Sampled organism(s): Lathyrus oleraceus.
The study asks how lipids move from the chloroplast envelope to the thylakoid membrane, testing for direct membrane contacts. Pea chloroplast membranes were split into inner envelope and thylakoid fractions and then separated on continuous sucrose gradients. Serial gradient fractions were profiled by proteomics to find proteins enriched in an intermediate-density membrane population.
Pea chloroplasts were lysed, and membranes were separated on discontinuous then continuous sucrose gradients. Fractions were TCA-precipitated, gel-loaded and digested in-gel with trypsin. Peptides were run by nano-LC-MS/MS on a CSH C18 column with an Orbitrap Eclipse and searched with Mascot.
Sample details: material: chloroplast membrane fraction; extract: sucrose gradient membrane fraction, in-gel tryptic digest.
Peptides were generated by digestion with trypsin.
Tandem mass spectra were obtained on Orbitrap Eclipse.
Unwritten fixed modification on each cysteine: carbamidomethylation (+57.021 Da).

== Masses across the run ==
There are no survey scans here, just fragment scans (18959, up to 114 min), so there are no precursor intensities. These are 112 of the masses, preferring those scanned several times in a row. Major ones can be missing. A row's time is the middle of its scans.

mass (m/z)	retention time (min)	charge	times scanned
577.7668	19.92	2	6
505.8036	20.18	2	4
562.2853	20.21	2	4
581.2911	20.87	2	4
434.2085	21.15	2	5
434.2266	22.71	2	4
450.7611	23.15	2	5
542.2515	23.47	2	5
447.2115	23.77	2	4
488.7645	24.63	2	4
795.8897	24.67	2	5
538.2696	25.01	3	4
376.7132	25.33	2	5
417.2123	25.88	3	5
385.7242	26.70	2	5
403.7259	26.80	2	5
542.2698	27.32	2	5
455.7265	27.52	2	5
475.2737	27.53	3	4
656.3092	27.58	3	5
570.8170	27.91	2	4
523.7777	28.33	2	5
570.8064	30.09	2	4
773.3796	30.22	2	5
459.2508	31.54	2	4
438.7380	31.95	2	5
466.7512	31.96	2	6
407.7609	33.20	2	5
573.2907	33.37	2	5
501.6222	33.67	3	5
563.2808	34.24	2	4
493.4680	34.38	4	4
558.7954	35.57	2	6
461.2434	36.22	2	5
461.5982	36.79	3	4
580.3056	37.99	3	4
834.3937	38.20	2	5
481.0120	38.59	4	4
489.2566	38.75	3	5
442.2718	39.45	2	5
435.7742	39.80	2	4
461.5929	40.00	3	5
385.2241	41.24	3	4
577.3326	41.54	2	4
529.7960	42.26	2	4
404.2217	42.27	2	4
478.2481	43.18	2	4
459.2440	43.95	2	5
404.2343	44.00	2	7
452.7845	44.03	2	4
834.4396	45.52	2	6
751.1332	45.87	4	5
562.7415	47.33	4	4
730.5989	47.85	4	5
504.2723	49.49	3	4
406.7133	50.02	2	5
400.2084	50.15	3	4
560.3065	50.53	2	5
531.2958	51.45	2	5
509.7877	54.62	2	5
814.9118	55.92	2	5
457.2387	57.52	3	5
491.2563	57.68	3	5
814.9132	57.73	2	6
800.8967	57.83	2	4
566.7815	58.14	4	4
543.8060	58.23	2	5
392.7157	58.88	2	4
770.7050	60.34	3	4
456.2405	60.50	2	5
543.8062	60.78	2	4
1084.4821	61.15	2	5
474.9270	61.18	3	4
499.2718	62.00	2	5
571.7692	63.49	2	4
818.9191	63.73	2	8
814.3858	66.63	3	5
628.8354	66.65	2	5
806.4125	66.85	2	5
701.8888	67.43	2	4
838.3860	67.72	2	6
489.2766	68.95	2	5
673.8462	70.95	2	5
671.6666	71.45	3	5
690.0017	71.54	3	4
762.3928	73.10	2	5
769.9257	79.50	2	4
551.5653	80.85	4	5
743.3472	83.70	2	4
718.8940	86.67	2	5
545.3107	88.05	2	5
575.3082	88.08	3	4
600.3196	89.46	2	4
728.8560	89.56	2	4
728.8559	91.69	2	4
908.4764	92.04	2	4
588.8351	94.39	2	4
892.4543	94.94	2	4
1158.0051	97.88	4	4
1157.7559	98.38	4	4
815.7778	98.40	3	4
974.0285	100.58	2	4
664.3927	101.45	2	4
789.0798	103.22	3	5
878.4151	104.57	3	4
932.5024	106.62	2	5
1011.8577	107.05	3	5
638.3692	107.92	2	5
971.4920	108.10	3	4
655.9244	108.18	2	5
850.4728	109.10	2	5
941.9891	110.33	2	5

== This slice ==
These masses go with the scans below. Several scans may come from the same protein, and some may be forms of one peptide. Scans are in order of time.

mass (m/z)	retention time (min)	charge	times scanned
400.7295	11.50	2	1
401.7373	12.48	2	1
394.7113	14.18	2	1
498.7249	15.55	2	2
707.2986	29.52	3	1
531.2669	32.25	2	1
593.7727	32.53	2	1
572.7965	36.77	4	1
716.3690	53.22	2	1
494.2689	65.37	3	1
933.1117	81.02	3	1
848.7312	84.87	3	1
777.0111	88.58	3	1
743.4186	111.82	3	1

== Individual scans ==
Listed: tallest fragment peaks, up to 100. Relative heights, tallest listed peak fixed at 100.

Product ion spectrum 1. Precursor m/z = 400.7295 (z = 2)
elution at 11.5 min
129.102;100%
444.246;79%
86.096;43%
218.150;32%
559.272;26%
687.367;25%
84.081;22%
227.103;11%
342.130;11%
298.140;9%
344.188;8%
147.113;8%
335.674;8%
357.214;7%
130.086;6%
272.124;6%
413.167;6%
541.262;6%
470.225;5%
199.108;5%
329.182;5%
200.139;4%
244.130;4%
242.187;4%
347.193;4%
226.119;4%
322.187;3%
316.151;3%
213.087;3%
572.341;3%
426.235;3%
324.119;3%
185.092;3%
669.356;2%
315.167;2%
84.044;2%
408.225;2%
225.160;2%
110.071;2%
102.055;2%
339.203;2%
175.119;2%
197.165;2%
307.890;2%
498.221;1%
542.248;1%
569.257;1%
Identified fragments: y1 = 147.113, y2 = 218.150, y3 = 347.193, y4 = 444.246, y5 = 559.272, y6 = 687.367, y6^2 = 344.188, b2 = 242.187, b3 = 357.214, y1-18 = 129.102, y1-17 = 130.086, y2-18 = 200.139, y3-18 = 329.182, y4-18 = 426.235, y5-18 = 541.262, y5-17 = 542.248, y6-18 = 669.356, y6-17^2 = 335.674, b2-17 = 225.160, b3-18 = 339.203, int(DP-28) = 185.092, int(PE-28) = 199.108, int(DP) = 213.087, int(PE) = 227.103, int(KD) = 244.130, int(PEA) = 298.140, int(DPE-18) = 324.119, int(DPE) = 342.130, int(DPEA) = 413.167, int(KDPE) = 470.225, imm(E-18) = 84.044, imm(K-17) = 84.081, imm(L/I) = 86.096, imm(E) = 102.055
Top hit: IKDPEAK
Chance of being right: 99%

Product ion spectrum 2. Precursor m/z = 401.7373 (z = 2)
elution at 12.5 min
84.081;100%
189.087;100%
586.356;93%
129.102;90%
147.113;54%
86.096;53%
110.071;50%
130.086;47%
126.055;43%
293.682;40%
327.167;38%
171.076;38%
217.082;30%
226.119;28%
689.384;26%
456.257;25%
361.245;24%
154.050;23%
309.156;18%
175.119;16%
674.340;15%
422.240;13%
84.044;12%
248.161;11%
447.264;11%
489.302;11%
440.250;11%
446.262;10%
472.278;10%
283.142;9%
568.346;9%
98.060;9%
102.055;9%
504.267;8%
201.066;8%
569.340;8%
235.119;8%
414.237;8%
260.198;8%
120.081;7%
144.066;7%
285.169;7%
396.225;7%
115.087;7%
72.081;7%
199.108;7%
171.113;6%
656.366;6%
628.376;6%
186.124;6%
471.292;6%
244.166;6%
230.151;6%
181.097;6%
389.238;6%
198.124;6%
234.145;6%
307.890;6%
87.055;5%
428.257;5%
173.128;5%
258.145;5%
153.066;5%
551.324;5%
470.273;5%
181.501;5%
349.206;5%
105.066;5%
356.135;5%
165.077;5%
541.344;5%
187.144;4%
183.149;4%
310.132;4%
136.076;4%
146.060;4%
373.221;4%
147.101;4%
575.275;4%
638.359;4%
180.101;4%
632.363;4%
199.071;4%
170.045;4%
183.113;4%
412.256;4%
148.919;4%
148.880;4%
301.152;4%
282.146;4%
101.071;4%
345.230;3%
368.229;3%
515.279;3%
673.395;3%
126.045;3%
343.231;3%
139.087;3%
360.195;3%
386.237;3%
Identified fragments: y1 = 147.113, y3 = 389.238, y4 = 504.267, y5 = 632.363, y6 = 689.384, b2 = 171.113, b4 = 414.237, b6 = 656.366, y1-18 = 129.102, y1-17 = 130.086, y2-18 = 258.145, b4-18 = 396.225, b4-17^2 = 199.108, imm(E-18) = 84.044, imm(K-17) = 84.081, imm(L/I) = 86.096, imm(E) = 102.055
Top hit: LGKDIEK
Chance of being right: 95%

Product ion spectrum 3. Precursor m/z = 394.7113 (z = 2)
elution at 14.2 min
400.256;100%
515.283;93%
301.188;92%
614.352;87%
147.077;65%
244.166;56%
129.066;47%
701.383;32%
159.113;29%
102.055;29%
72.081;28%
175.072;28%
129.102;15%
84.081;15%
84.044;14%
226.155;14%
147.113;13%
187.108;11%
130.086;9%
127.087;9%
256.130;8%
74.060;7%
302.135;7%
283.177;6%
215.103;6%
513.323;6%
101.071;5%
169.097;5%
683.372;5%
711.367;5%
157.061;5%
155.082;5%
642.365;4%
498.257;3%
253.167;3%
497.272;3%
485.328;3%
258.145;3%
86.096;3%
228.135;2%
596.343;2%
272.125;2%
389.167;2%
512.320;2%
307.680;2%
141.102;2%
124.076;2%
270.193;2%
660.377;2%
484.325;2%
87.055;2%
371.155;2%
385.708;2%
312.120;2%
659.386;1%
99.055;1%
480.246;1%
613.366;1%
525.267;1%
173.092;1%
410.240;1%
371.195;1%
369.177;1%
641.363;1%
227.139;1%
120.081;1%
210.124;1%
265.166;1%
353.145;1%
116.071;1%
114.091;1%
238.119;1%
Identified fragments: y1 = 147.113, y2 = 244.166, y3 = 301.188, y4 = 400.256, y5 = 515.283, y5^2 = 258.145, y6 = 614.352, y6^2 = 307.680, y7 = 701.383, b2 = 175.072, b4 = 389.167, y1-18 = 129.102, y1-17 = 130.086, y2-18 = 226.155, y2-17 = 227.139, y3-18 = 283.177, y5-18 = 497.272, y5-17 = 498.257, y6-18 = 596.343, y7-18 = 683.372, b2-18 = 157.061, b3-18 = 256.130, b4-18 = 371.155, a2 = 147.077, precursor-18^2 = 385.708, int(GP-28) = 127.087, int(GP) = 155.082, int(SV-28) = 159.113, int(SV-18) = 169.097, int(SV) = 187.108, int(VD) = 215.103, int(DVG) = 272.125, int(SVD) = 302.135, int(DVGP) = 369.177, int(VDVG) = 371.195, imm(V) = 72.081, imm(K-17) = 84.081
Top hit: SSVDVGPK
Chance of being right: 99%

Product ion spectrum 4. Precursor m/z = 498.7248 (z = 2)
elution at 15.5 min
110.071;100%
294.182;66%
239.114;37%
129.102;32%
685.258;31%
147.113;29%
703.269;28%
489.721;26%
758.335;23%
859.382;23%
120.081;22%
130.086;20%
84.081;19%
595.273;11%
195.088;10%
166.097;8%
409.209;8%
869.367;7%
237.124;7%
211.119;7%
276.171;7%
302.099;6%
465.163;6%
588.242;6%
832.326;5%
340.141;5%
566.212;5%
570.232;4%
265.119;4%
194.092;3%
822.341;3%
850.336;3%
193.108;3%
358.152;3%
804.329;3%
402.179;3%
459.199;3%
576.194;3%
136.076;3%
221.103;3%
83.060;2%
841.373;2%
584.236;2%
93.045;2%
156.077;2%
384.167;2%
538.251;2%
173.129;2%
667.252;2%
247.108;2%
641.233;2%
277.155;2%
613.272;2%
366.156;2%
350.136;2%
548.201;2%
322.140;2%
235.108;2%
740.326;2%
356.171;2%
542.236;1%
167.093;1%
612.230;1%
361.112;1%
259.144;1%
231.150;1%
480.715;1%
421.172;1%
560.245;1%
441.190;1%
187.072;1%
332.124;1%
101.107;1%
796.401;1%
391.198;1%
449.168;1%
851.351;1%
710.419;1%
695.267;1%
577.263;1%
Identified fragments: y1 = 147.113, y2 = 294.182, y3 = 409.209, y4 = 538.251, y5 = 595.273, y6 = 758.335, y7 = 859.382, b2 = 239.114, b3 = 402.179, b4 = 459.199, b5 = 588.242, b6 = 703.269, b7 = 850.336, y1-18 = 129.102, y1-17 = 130.086, y2-18 = 276.171, y2-17 = 277.155, y3-18 = 391.198, y5-18 = 577.263, y6-18 = 740.326, y7-18 = 841.373, b2-18 = 221.103, b3-18 = 384.167, b4-18 = 441.190, b5-18 = 570.232, b6-18 = 685.258, b7-18 = 832.326, a2 = 211.119, a5 = 560.245, a7 = 822.341, precursor-18^2 = 489.721, int(GE) = 187.072, int(TY-28) = 237.124, int(TY-18) = 247.108, int(TY) = 265.119, int(GED) = 302.099, int(TYG) = 322.140, int(YGE-18) = 332.124, int(YGE) = 350.136, int(GEDF) = 449.168, int(YGED) = 465.163, imm(K-17) = 84.081, imm(K) = 101.107, imm(H) = 110.071, imm(F) = 120.081, imm(Y) = 136.076
Top hit: HTYGEDFK
Chance of being right: 99%

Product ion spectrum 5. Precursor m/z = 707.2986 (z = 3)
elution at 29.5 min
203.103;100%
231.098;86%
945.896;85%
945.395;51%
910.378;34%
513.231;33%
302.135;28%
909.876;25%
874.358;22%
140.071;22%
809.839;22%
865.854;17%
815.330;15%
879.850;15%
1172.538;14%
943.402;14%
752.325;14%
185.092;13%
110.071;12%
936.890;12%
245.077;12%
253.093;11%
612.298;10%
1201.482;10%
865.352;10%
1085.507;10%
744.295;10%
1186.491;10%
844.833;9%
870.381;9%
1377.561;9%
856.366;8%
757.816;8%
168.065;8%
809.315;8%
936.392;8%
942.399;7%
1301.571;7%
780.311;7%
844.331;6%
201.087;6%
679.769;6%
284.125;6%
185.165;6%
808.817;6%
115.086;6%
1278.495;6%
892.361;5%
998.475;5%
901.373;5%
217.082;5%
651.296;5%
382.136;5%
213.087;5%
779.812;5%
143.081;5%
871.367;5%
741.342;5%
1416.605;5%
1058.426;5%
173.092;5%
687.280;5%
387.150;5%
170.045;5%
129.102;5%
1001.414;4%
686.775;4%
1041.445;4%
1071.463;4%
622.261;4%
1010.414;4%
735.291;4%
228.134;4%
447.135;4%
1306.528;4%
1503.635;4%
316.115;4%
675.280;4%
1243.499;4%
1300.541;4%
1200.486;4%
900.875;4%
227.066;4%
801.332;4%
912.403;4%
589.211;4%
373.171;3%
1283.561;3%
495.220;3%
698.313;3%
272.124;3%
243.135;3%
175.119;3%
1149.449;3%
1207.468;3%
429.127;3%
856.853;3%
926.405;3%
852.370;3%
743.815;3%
Identified fragments: y4 = 513.231, y5 = 612.298, y6 = 741.342, y7 = 870.381, y8 = 998.475, y9 = 1085.507, y10 = 1172.538, y11 = 1301.571, y11^2 = 651.296, y12 = 1416.605, y13 = 1503.635, y13^2 = 752.325, y14^2 = 809.839, y15^2 = 874.358, y16^2 = 909.876, y17^2 = 945.395, b2 = 231.098, b3 = 302.135, b4 = 373.171, y2-18 = 243.135, y4-18 = 495.220, y7-18 = 852.370, y11-18 = 1283.561, y13-17^2 = 743.815, y14-17^2 = 801.332, y15-18^2 = 865.352, y15-17^2 = 865.854, y16-18^2 = 900.875, y16-17^2 = 901.373, y17-18^2 = 936.392, y17-17^2 = 936.890, y18-17^2 = 1001.414, b2-18 = 213.087, b3-18 = 284.125, a2 = 203.103, int(AA-28) = 115.086, int(AA) = 143.081, int(EA-28) = 173.092, int(EA) = 201.087, int(ES) = 217.082, int(ED-18) = 227.066, int(ED) = 245.077, int(HD) = 253.093, int(EAA) = 272.124, int(AED) = 316.115, int(HDE) = 382.136, int(AAED) = 387.150, int(EDSD) = 447.135, imm(H) = 110.071, y16^2 isotope = 910.378, y17^2 isotope = 945.896
Top hit: TEAAEDSDESSKEEVHDEL
Chance of being right: 99%

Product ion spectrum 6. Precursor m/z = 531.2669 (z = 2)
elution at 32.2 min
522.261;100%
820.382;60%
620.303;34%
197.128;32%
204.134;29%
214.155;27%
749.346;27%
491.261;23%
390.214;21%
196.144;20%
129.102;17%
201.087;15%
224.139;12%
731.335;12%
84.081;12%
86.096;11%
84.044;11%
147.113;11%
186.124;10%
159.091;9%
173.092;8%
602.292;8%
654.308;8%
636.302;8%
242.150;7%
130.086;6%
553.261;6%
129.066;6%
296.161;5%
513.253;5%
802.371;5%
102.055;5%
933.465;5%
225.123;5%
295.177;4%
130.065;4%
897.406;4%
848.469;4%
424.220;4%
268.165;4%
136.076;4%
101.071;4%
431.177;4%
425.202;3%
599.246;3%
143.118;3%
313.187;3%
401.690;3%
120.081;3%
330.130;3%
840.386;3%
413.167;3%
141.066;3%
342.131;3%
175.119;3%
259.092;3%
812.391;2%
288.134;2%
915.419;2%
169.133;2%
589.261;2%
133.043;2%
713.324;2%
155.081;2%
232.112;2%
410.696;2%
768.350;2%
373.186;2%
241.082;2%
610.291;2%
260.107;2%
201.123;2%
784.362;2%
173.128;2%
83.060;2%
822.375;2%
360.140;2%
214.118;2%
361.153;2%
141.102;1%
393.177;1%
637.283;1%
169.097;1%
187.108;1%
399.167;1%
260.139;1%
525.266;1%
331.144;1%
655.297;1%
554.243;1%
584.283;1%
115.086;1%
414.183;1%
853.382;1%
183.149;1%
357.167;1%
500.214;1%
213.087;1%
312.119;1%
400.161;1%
Identified fragments: y1 = 147.113, y2 = 204.134, y3 = 390.214, y4 = 491.261, y5 = 620.303, y6 = 749.346, y7 = 820.382, y7^2 = 410.696, y8 = 933.465, b2 = 242.150, b3 = 313.187, b8 = 915.419, y1-18 = 129.102, y1-17 = 130.086, y2-18 = 186.124, y2-17 = 187.108, y3-17 = 373.186, y5-18 = 602.292, y6-18 = 731.335, y7-18 = 802.371, y7-18^2 = 401.690, b2-18 = 224.139, b2-17 = 225.123, b3-18 = 295.177, b3-17 = 296.161, b4-18 = 424.220, b4-17 = 425.202, b5-18 = 553.261, b5-17 = 554.243, b6-18 = 654.308, b6-17 = 655.297, b7-18 = 840.386, b8-18 = 897.406, a1 = 101.071, a2 = 214.155, precursor-18^2 = 522.261, int(AE-28) = 173.092, int(AE) = 201.087, int(EE-18) = 241.082, int(EE) = 259.092, int(TW-28) = 260.139, int(TW) = 288.134, int(AEE-18) = 312.119, int(AEE) = 330.130, int(EET-18) = 342.131, int(EET) = 360.140, int(AEET) = 431.177, imm(E-18) = 84.044, imm(K-17) = 84.081, imm(L/I) = 86.096, imm(E) = 102.055, imm(W) = 159.091
Top hit: QLAEETWGK
Chance of being right: 99%

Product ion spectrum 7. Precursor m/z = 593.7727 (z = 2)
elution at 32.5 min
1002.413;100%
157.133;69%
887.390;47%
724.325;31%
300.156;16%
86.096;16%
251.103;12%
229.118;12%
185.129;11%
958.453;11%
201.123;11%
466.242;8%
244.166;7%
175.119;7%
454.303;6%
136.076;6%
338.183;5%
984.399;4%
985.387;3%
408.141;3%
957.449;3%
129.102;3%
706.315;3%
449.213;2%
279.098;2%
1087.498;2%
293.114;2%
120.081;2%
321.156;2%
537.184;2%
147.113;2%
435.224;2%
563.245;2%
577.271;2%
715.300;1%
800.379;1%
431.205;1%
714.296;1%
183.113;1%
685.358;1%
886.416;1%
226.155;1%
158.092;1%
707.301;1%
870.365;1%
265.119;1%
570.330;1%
Identified fragments: y1 = 175.119, y2 = 338.183, y3 = 466.242, y5 = 724.325, y6 = 887.390, y7 = 1002.413, b2 = 185.129, b3 = 300.156, y1-17 = 158.092, y2-17 = 321.156, y3-17 = 449.213, y4-18 = 577.271, y5-18 = 706.315, y5-17 = 707.301, y6-17 = 870.365, y7-18 = 984.399, y7-17 = 985.387, a2 = 157.133, int(ID-28) = 201.123, int(ID) = 229.118, int(DY-28) = 251.103, int(YE-28) = 265.119, int(DY) = 279.098, int(YE) = 293.114, int(DYE) = 408.141, int(DYEE) = 537.184, imm(L/I) = 86.096, imm(Y) = 136.076
Top hit: AIDYEEQYR
Chance of being right: 99%

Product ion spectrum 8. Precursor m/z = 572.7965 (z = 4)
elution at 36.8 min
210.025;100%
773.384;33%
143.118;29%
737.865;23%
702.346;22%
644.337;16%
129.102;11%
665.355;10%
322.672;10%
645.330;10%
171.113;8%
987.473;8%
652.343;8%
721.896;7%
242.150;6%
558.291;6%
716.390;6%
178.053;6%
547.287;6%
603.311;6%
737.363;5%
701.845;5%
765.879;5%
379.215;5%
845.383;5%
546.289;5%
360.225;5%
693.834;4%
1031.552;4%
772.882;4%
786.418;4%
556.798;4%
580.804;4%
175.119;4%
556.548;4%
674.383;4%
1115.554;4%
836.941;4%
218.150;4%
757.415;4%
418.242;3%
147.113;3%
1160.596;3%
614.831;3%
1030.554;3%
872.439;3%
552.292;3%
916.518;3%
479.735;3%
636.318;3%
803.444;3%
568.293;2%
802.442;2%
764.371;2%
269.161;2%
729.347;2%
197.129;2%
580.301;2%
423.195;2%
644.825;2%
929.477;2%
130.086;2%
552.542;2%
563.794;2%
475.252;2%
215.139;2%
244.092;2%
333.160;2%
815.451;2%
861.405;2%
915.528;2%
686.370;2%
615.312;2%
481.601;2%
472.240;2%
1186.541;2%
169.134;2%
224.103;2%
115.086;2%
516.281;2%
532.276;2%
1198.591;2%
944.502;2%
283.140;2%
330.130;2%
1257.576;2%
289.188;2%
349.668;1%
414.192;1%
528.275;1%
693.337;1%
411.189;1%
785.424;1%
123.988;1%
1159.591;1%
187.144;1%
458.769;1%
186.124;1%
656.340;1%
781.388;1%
Identified fragments: no assignments
Top hit: unknown
A peptide near this m/z would explain some peaks: M(ox)GKPGQTEITLKDDLPEKDR (4+, m/z 572.55): y1 = 175.119, b3 = 333.160, y3 = 418.242, y4 = 547.287, y5 = 644.337, y6 = 757.415, b8 = 845.383, y8 = 987.473

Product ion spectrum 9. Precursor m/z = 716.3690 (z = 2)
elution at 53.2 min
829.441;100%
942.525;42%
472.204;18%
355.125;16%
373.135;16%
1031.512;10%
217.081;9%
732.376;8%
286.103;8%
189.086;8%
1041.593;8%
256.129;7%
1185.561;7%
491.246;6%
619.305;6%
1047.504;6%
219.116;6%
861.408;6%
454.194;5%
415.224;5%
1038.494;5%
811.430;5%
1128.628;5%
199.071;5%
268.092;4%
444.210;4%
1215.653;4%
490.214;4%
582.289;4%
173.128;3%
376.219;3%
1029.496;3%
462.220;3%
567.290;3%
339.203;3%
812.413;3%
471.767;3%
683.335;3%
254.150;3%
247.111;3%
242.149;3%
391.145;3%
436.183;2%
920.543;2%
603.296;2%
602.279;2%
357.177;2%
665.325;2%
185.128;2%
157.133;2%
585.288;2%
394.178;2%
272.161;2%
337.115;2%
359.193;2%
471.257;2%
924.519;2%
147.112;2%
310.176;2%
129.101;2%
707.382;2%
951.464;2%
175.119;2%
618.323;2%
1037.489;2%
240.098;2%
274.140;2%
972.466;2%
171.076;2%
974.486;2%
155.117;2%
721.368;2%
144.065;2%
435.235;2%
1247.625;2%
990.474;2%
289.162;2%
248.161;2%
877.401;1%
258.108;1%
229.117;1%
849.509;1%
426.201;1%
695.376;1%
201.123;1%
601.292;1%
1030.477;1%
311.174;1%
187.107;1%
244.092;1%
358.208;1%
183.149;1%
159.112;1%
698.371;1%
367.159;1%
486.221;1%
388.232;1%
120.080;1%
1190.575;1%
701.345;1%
Identified fragments: y1 = 147.112, y2 = 248.161, y3 = 376.219, y4 = 491.246, y5 = 619.305, y7 = 829.441, y7^2 = 415.224, y8 = 942.525, y8^2 = 471.767, y9 = 1041.593, y10 = 1128.628, y11 = 1215.653, b2 = 217.081, b4 = 391.145, b5 = 490.214, b6 = 603.296, y1-18 = 129.101, y3-18 = 358.208, y3-17 = 359.193, y5-18 = 601.292, y5-17 = 602.279, y7-18 = 811.430, y7-17 = 812.413, y8-18 = 924.519, b2-18 = 199.071, b3-18 = 286.103, b4-18 = 373.135, b5-18 = 472.204, b6-18 = 585.288, a2 = 189.086, a5 = 462.220, int(SV-28) = 159.112, int(SV) = 187.107, int(LQ) = 242.149, int(QD) = 244.092, int(SSV-18) = 256.129, int(SSV) = 274.140, int(PLQ) = 339.203, int(LQD) = 357.177, int(PLQDQ) = 582.289, int(PLQDQT) = 683.335
Top hit: DTSSVLPLQDQTK
Chance of being right: 99%

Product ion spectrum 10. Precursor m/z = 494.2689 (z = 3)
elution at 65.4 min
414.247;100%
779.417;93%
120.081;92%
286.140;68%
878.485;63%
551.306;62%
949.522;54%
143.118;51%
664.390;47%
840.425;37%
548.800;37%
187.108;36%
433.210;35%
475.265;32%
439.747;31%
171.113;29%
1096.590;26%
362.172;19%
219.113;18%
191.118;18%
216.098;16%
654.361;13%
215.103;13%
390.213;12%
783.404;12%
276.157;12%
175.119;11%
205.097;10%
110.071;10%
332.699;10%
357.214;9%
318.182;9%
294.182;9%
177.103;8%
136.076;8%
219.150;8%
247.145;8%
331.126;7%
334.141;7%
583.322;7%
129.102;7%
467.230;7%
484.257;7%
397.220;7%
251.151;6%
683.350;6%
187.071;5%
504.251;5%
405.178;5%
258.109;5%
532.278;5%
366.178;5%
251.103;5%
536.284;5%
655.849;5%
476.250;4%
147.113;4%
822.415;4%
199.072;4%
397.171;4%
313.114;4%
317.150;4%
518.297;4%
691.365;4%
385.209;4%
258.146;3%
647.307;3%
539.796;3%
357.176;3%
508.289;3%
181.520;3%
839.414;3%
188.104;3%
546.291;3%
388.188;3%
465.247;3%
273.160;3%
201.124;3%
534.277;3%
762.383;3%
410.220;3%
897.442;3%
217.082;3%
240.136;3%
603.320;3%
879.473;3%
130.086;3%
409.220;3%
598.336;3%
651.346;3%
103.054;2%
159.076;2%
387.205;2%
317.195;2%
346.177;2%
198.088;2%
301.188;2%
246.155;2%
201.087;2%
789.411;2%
Identified fragments: y1 = 175.119, y2 = 246.155, y3 = 317.195, y4 = 414.247, y5 = 551.306, y5^2 = 276.157, y6 = 664.390, y6^2 = 332.699, y7 = 779.417, y7^2 = 390.213, y8 = 878.485, y8^2 = 439.747, y9 = 949.522, y9^2 = 475.265, y10 = 1096.590, y10^2 = 548.800, y11^2 = 598.336, y12^2 = 655.849, y13^2 = 691.365, b2 = 171.113, b3 = 286.140, b4 = 385.209, b5 = 532.278, b6 = 603.320, b10^2 = 534.277, y4-17 = 397.220, y10-18^2 = 539.796, a2 = 143.118, a3 = 258.146, a4 = 357.214, int(AD-28) = 159.076, int(AD) = 187.071, int(DV-28) = 187.108, int(FA-28) = 191.118, int(DV) = 215.103, int(FA) = 219.113, int(VF-28) = 219.150, int(PAA) = 240.136, int(VF) = 247.145, int(IH) = 251.151, int(VFA) = 318.182, int(DVF) = 362.172, int(DIH) = 366.178, int(ADVF) = 433.210, int(VDIH) = 465.247, imm(H) = 110.071, imm(F) = 120.081
Top hit: VADVFAVDIHPAAR
Chance of being right: 99%

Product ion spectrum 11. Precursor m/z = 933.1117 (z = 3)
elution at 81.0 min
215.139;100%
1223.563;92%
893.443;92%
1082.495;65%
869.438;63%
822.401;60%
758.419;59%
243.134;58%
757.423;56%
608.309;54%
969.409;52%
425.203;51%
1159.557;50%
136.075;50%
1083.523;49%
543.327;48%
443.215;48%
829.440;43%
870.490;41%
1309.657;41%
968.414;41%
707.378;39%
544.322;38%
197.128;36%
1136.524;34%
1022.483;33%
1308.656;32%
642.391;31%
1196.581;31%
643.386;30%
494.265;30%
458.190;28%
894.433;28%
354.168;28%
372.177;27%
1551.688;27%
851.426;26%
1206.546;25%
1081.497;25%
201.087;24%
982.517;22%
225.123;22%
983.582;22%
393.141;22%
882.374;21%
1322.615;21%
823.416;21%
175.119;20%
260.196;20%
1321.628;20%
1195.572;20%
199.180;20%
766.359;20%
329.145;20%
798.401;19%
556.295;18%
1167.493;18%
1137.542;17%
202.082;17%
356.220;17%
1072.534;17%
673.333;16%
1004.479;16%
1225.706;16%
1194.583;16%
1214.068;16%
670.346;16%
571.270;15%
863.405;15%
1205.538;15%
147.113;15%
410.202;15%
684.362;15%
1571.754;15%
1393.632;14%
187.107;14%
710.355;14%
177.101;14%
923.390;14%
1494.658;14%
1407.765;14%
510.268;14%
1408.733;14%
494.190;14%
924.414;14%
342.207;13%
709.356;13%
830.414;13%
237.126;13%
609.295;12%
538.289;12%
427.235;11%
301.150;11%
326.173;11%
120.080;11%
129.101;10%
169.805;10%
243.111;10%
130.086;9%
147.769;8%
Identified fragments: y1 = 147.113, y2 = 260.196, y4 = 494.265, y5 = 608.309, y6 = 707.378, y7 = 822.401, y8 = 893.443, y9 = 1022.483, y10 = 1136.524, y11 = 1223.563, y12 = 1322.615, y14 = 1494.658, y15 = 1551.688, b2 = 243.134, b3 = 372.177, b4 = 443.215, b5 = 556.295, b7 = 670.346, b8 = 798.401, b9 = 869.438, b10 = 982.517, y1-18 = 129.101, y1-17 = 130.086, y8-64 = 829.440, y9-18 = 1004.479, y10-64 = 1072.534, y11-64 = 1159.557, y11-18 = 1205.538, y11-17 = 1206.546, b2-18 = 225.123, b3-18 = 354.168, b4-18 = 425.203, b5-18 = 538.289, b9-18 = 851.426, a2 = 215.139, int(VS) = 187.107, int(EA) = 201.087, int(SN) = 202.082, int(GGQ) = 243.111, int(VSN) = 301.150, int(YGGD) = 393.141, imm(Y) = 136.075
Top hit: EIEALGGQALTYGGDVSNEADVNSM(ox)IK
Chance of being right: 99%
Looks chimeric with: VNDEVLLLSDGNGDFTR (2+, m/z 932.46): y1 = 175.119, b3 = 329.145, b4 = 458.190, y10 = 1081.497, y11 = 1194.583

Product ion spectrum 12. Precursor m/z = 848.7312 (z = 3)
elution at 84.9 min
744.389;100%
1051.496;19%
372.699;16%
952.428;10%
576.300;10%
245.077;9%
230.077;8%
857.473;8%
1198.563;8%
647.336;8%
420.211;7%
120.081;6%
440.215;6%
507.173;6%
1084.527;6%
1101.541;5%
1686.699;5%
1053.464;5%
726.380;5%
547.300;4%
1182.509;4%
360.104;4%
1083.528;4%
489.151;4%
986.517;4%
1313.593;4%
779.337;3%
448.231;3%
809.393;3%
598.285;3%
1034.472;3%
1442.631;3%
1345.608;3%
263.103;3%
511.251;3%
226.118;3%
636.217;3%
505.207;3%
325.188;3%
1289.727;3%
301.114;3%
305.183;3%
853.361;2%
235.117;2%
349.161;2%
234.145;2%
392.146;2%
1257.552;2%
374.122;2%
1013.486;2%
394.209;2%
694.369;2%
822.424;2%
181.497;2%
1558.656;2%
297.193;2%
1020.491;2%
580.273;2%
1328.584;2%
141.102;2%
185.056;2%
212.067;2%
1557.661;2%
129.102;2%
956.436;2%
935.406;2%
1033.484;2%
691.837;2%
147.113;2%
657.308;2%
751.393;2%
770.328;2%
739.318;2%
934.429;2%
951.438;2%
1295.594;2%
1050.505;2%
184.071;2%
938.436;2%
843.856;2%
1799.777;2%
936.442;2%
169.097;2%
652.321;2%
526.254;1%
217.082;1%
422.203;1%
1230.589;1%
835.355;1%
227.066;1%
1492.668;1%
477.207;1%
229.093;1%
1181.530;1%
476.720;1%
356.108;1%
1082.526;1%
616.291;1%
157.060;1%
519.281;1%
Identified fragments: no assignments
Top hit: unidentified
A peptide near this m/z would explain some peaks: NNAGFPHNVVFDEDEIPAGVDASK (3+, m/z 848.07): y1 = 147.113, b2 = 229.093, y2 = 234.145, y3 = 305.183, y4 = 420.211, y5 = 519.281, y6 = 576.300, y7 = 647.336, y8 = 744.389, y9 = 857.473, b9 = 951.438, y10 = 986.517, b10 = 1050.505, y11 = 1101.541, y12 = 1230.589, y13 = 1345.608

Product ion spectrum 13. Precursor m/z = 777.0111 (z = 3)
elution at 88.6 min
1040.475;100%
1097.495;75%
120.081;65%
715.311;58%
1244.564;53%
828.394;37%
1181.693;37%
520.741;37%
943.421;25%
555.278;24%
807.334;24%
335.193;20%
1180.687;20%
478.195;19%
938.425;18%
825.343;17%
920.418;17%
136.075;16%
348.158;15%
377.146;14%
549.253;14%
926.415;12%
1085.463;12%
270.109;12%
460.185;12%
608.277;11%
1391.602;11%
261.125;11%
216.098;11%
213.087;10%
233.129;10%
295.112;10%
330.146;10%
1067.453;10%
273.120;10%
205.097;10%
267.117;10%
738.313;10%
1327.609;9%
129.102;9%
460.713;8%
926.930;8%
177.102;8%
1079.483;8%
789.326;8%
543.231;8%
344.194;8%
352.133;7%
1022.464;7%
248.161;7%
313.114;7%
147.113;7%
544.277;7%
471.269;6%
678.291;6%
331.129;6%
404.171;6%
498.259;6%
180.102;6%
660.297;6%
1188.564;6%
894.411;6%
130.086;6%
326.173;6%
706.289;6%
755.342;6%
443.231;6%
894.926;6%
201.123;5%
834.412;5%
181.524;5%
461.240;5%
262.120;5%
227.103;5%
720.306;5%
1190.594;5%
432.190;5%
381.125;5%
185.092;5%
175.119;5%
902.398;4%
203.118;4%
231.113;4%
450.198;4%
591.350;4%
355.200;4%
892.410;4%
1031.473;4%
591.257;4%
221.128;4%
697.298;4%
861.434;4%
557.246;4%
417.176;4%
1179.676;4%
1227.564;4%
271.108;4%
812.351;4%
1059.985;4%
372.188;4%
Identified fragments: y1 = 147.113, y2 = 248.161, y3 = 335.193, y4 = 498.259, y5 = 555.278, y6 = 715.311, y7 = 828.394, y8 = 943.421, y9 = 1040.475, y9^2 = 520.741, y10 = 1097.495, y10^2 = 549.253, y11 = 1244.564, y12 = 1391.602, y16^2 = 926.415, b2 = 205.097, b3 = 262.120, b4 = 377.146, b5 = 478.195, b7 = 738.313, b8 = 825.343, b9 = 938.425, b10 = 1085.463, y1-18 = 129.102, y1-17 = 130.086, y6-18 = 697.298, y9-18 = 1022.464, y10-18 = 1079.483, y12-64 = 1327.609, b5-18 = 460.185, b7-18 = 720.306, b8-18 = 807.334, b9-18 = 920.418, b10-18 = 1067.453, a2 = 177.102, a5 = 450.198, int(PD-28) = 185.092, int(SI) = 201.123, int(PD) = 213.087, int(PY-28) = 233.129, int(PY) = 261.125, int(M(ox)F-28) = 267.117, int(GPD) = 270.109, int(M(ox)F) = 295.112, int(PDI) = 326.173, int(PYS-18) = 330.146, int(PYS) = 348.158, int(M(ox)FG) = 352.133, int(CGY) = 381.125, int(FGPD) = 417.176, int(PYSI) = 461.240, int(PYSIM(ox)) = 608.277, int(PDICGY) = 706.289, int(PYSIM(ox)F) = 755.342, imm(F) = 120.081, imm(Y) = 136.075
Top hit: FGGDTPYSIM(ox)FGPDICGYSTK
Chance of being right: 99%

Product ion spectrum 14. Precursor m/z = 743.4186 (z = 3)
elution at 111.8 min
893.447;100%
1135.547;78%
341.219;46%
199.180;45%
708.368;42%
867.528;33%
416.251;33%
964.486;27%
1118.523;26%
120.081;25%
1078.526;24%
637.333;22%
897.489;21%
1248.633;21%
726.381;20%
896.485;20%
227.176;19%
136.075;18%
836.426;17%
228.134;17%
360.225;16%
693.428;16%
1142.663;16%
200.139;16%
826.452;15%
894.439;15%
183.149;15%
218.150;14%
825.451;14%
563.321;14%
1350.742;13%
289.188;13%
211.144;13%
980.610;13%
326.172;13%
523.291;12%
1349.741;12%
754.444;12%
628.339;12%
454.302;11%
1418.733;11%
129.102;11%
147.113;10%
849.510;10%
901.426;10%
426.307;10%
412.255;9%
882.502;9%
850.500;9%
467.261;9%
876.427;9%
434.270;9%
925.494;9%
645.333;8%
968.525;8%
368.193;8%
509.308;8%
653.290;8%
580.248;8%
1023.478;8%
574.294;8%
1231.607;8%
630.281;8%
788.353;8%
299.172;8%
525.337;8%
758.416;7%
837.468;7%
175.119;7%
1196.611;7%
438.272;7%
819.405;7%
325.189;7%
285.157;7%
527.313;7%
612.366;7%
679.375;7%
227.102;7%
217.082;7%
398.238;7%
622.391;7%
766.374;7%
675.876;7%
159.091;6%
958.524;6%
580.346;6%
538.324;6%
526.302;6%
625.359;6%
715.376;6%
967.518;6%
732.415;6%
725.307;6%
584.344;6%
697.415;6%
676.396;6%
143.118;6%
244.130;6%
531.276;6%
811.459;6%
Identified fragments: y1 = 147.113, y2 = 218.150, y3 = 289.188, y4 = 360.225, y5 = 523.291, y6 = 637.333, y7 = 708.368, y8 = 836.426, y9 = 893.447, y10 = 964.486, y11 = 1078.526, y12 = 1135.547, y13 = 1248.633, y15 = 1418.733, b2 = 227.176, b3 = 341.219, b4 = 454.302, b5 = 525.337, b6 = 612.366, b9 = 867.528, b10 = 980.610, y1-18 = 129.102, y2-18 = 200.139, y8-17 = 819.405, y9-17 = 876.427, y12-17 = 1118.523, y13-17 = 1231.607, b7-18 = 693.428, b9-17 = 850.500, a2 = 199.180, a4 = 426.307, int(IN) = 228.134, int(IGN) = 285.157, int(NIA) = 299.172, int(LIGN) = 398.238, int(INIA) = 412.255, imm(Y) = 136.075
Top hit: IINIASVVGLIGNAGQANYAAAK
Chance of being right: 99%

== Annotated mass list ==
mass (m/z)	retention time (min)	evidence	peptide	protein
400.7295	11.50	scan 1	IKDPEAK	Calreticulin (A0A9D4WAS3)
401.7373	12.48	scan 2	LGKDIEK	3-oxoacyl-[acyl-carrier-protein] reductase (A0A9D5AFT2)
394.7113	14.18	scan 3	SSVDVGPK	OEP37
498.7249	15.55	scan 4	HTYGEDFK	OEP37
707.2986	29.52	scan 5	TEAAEDSDESSKEEVHDEL	Calreticulin (A0A9D4WAS3)
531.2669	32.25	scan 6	QLAEETWGK	Calreticulin (A0A9D4WAS3)
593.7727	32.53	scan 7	AIDYEEQYR	Mitochondrial 3'-tRNA processing endonuclease Trz2 (A0A9D4YBZ9)
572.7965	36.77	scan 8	unknown	-
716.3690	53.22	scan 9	DTSSVLPLQDQTK	Tryptophan synthase (A0A9D5AKV4)
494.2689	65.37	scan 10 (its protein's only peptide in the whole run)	VADVFAVDIHPAAR	serine O-acetyltransferase (A0A9D5AX68) (rests on one peptide)
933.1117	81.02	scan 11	EIEALGGQALTYGGDVSNEADVNSM(ox)IK	3-oxoacyl-[acyl-carrier-protein] reductase (A0A9D5AFT2)
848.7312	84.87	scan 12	unknown	-
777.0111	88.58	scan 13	FGGDTPYSIM(ox)FGPDICGYSTK	Calreticulin (A0A9D4WAS3)
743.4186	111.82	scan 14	IINIASVVGLIGNAGQANYAAAK	3-oxoacyl-[acyl-carrier-protein] reductase (A0A9D5AFT2)

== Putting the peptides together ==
- Scans 1, 5, 6 and 13: 4 peptides of Calreticulin (KIW84_064128, A0A9D4WAS3). These scans cover residues 127-147, 213-219, 346-354 and 401-419 of its 419 residues.
- Scans 2, 11 and 14: 3 peptides of 3-oxoacyl-[acyl-carrier-protein] reductase (KIW84_052854, A0A9D5AFT2). These scans cover residues 121-147, 209-231 and 268-274 of its 320 residues.
- Scans 3 and 4: 2 peptides of Outer envelope pore protein 37, chloroplastic (OEP37, Q4LDF9). These scans cover residues 106-113 and 262-269 of its 329 residues.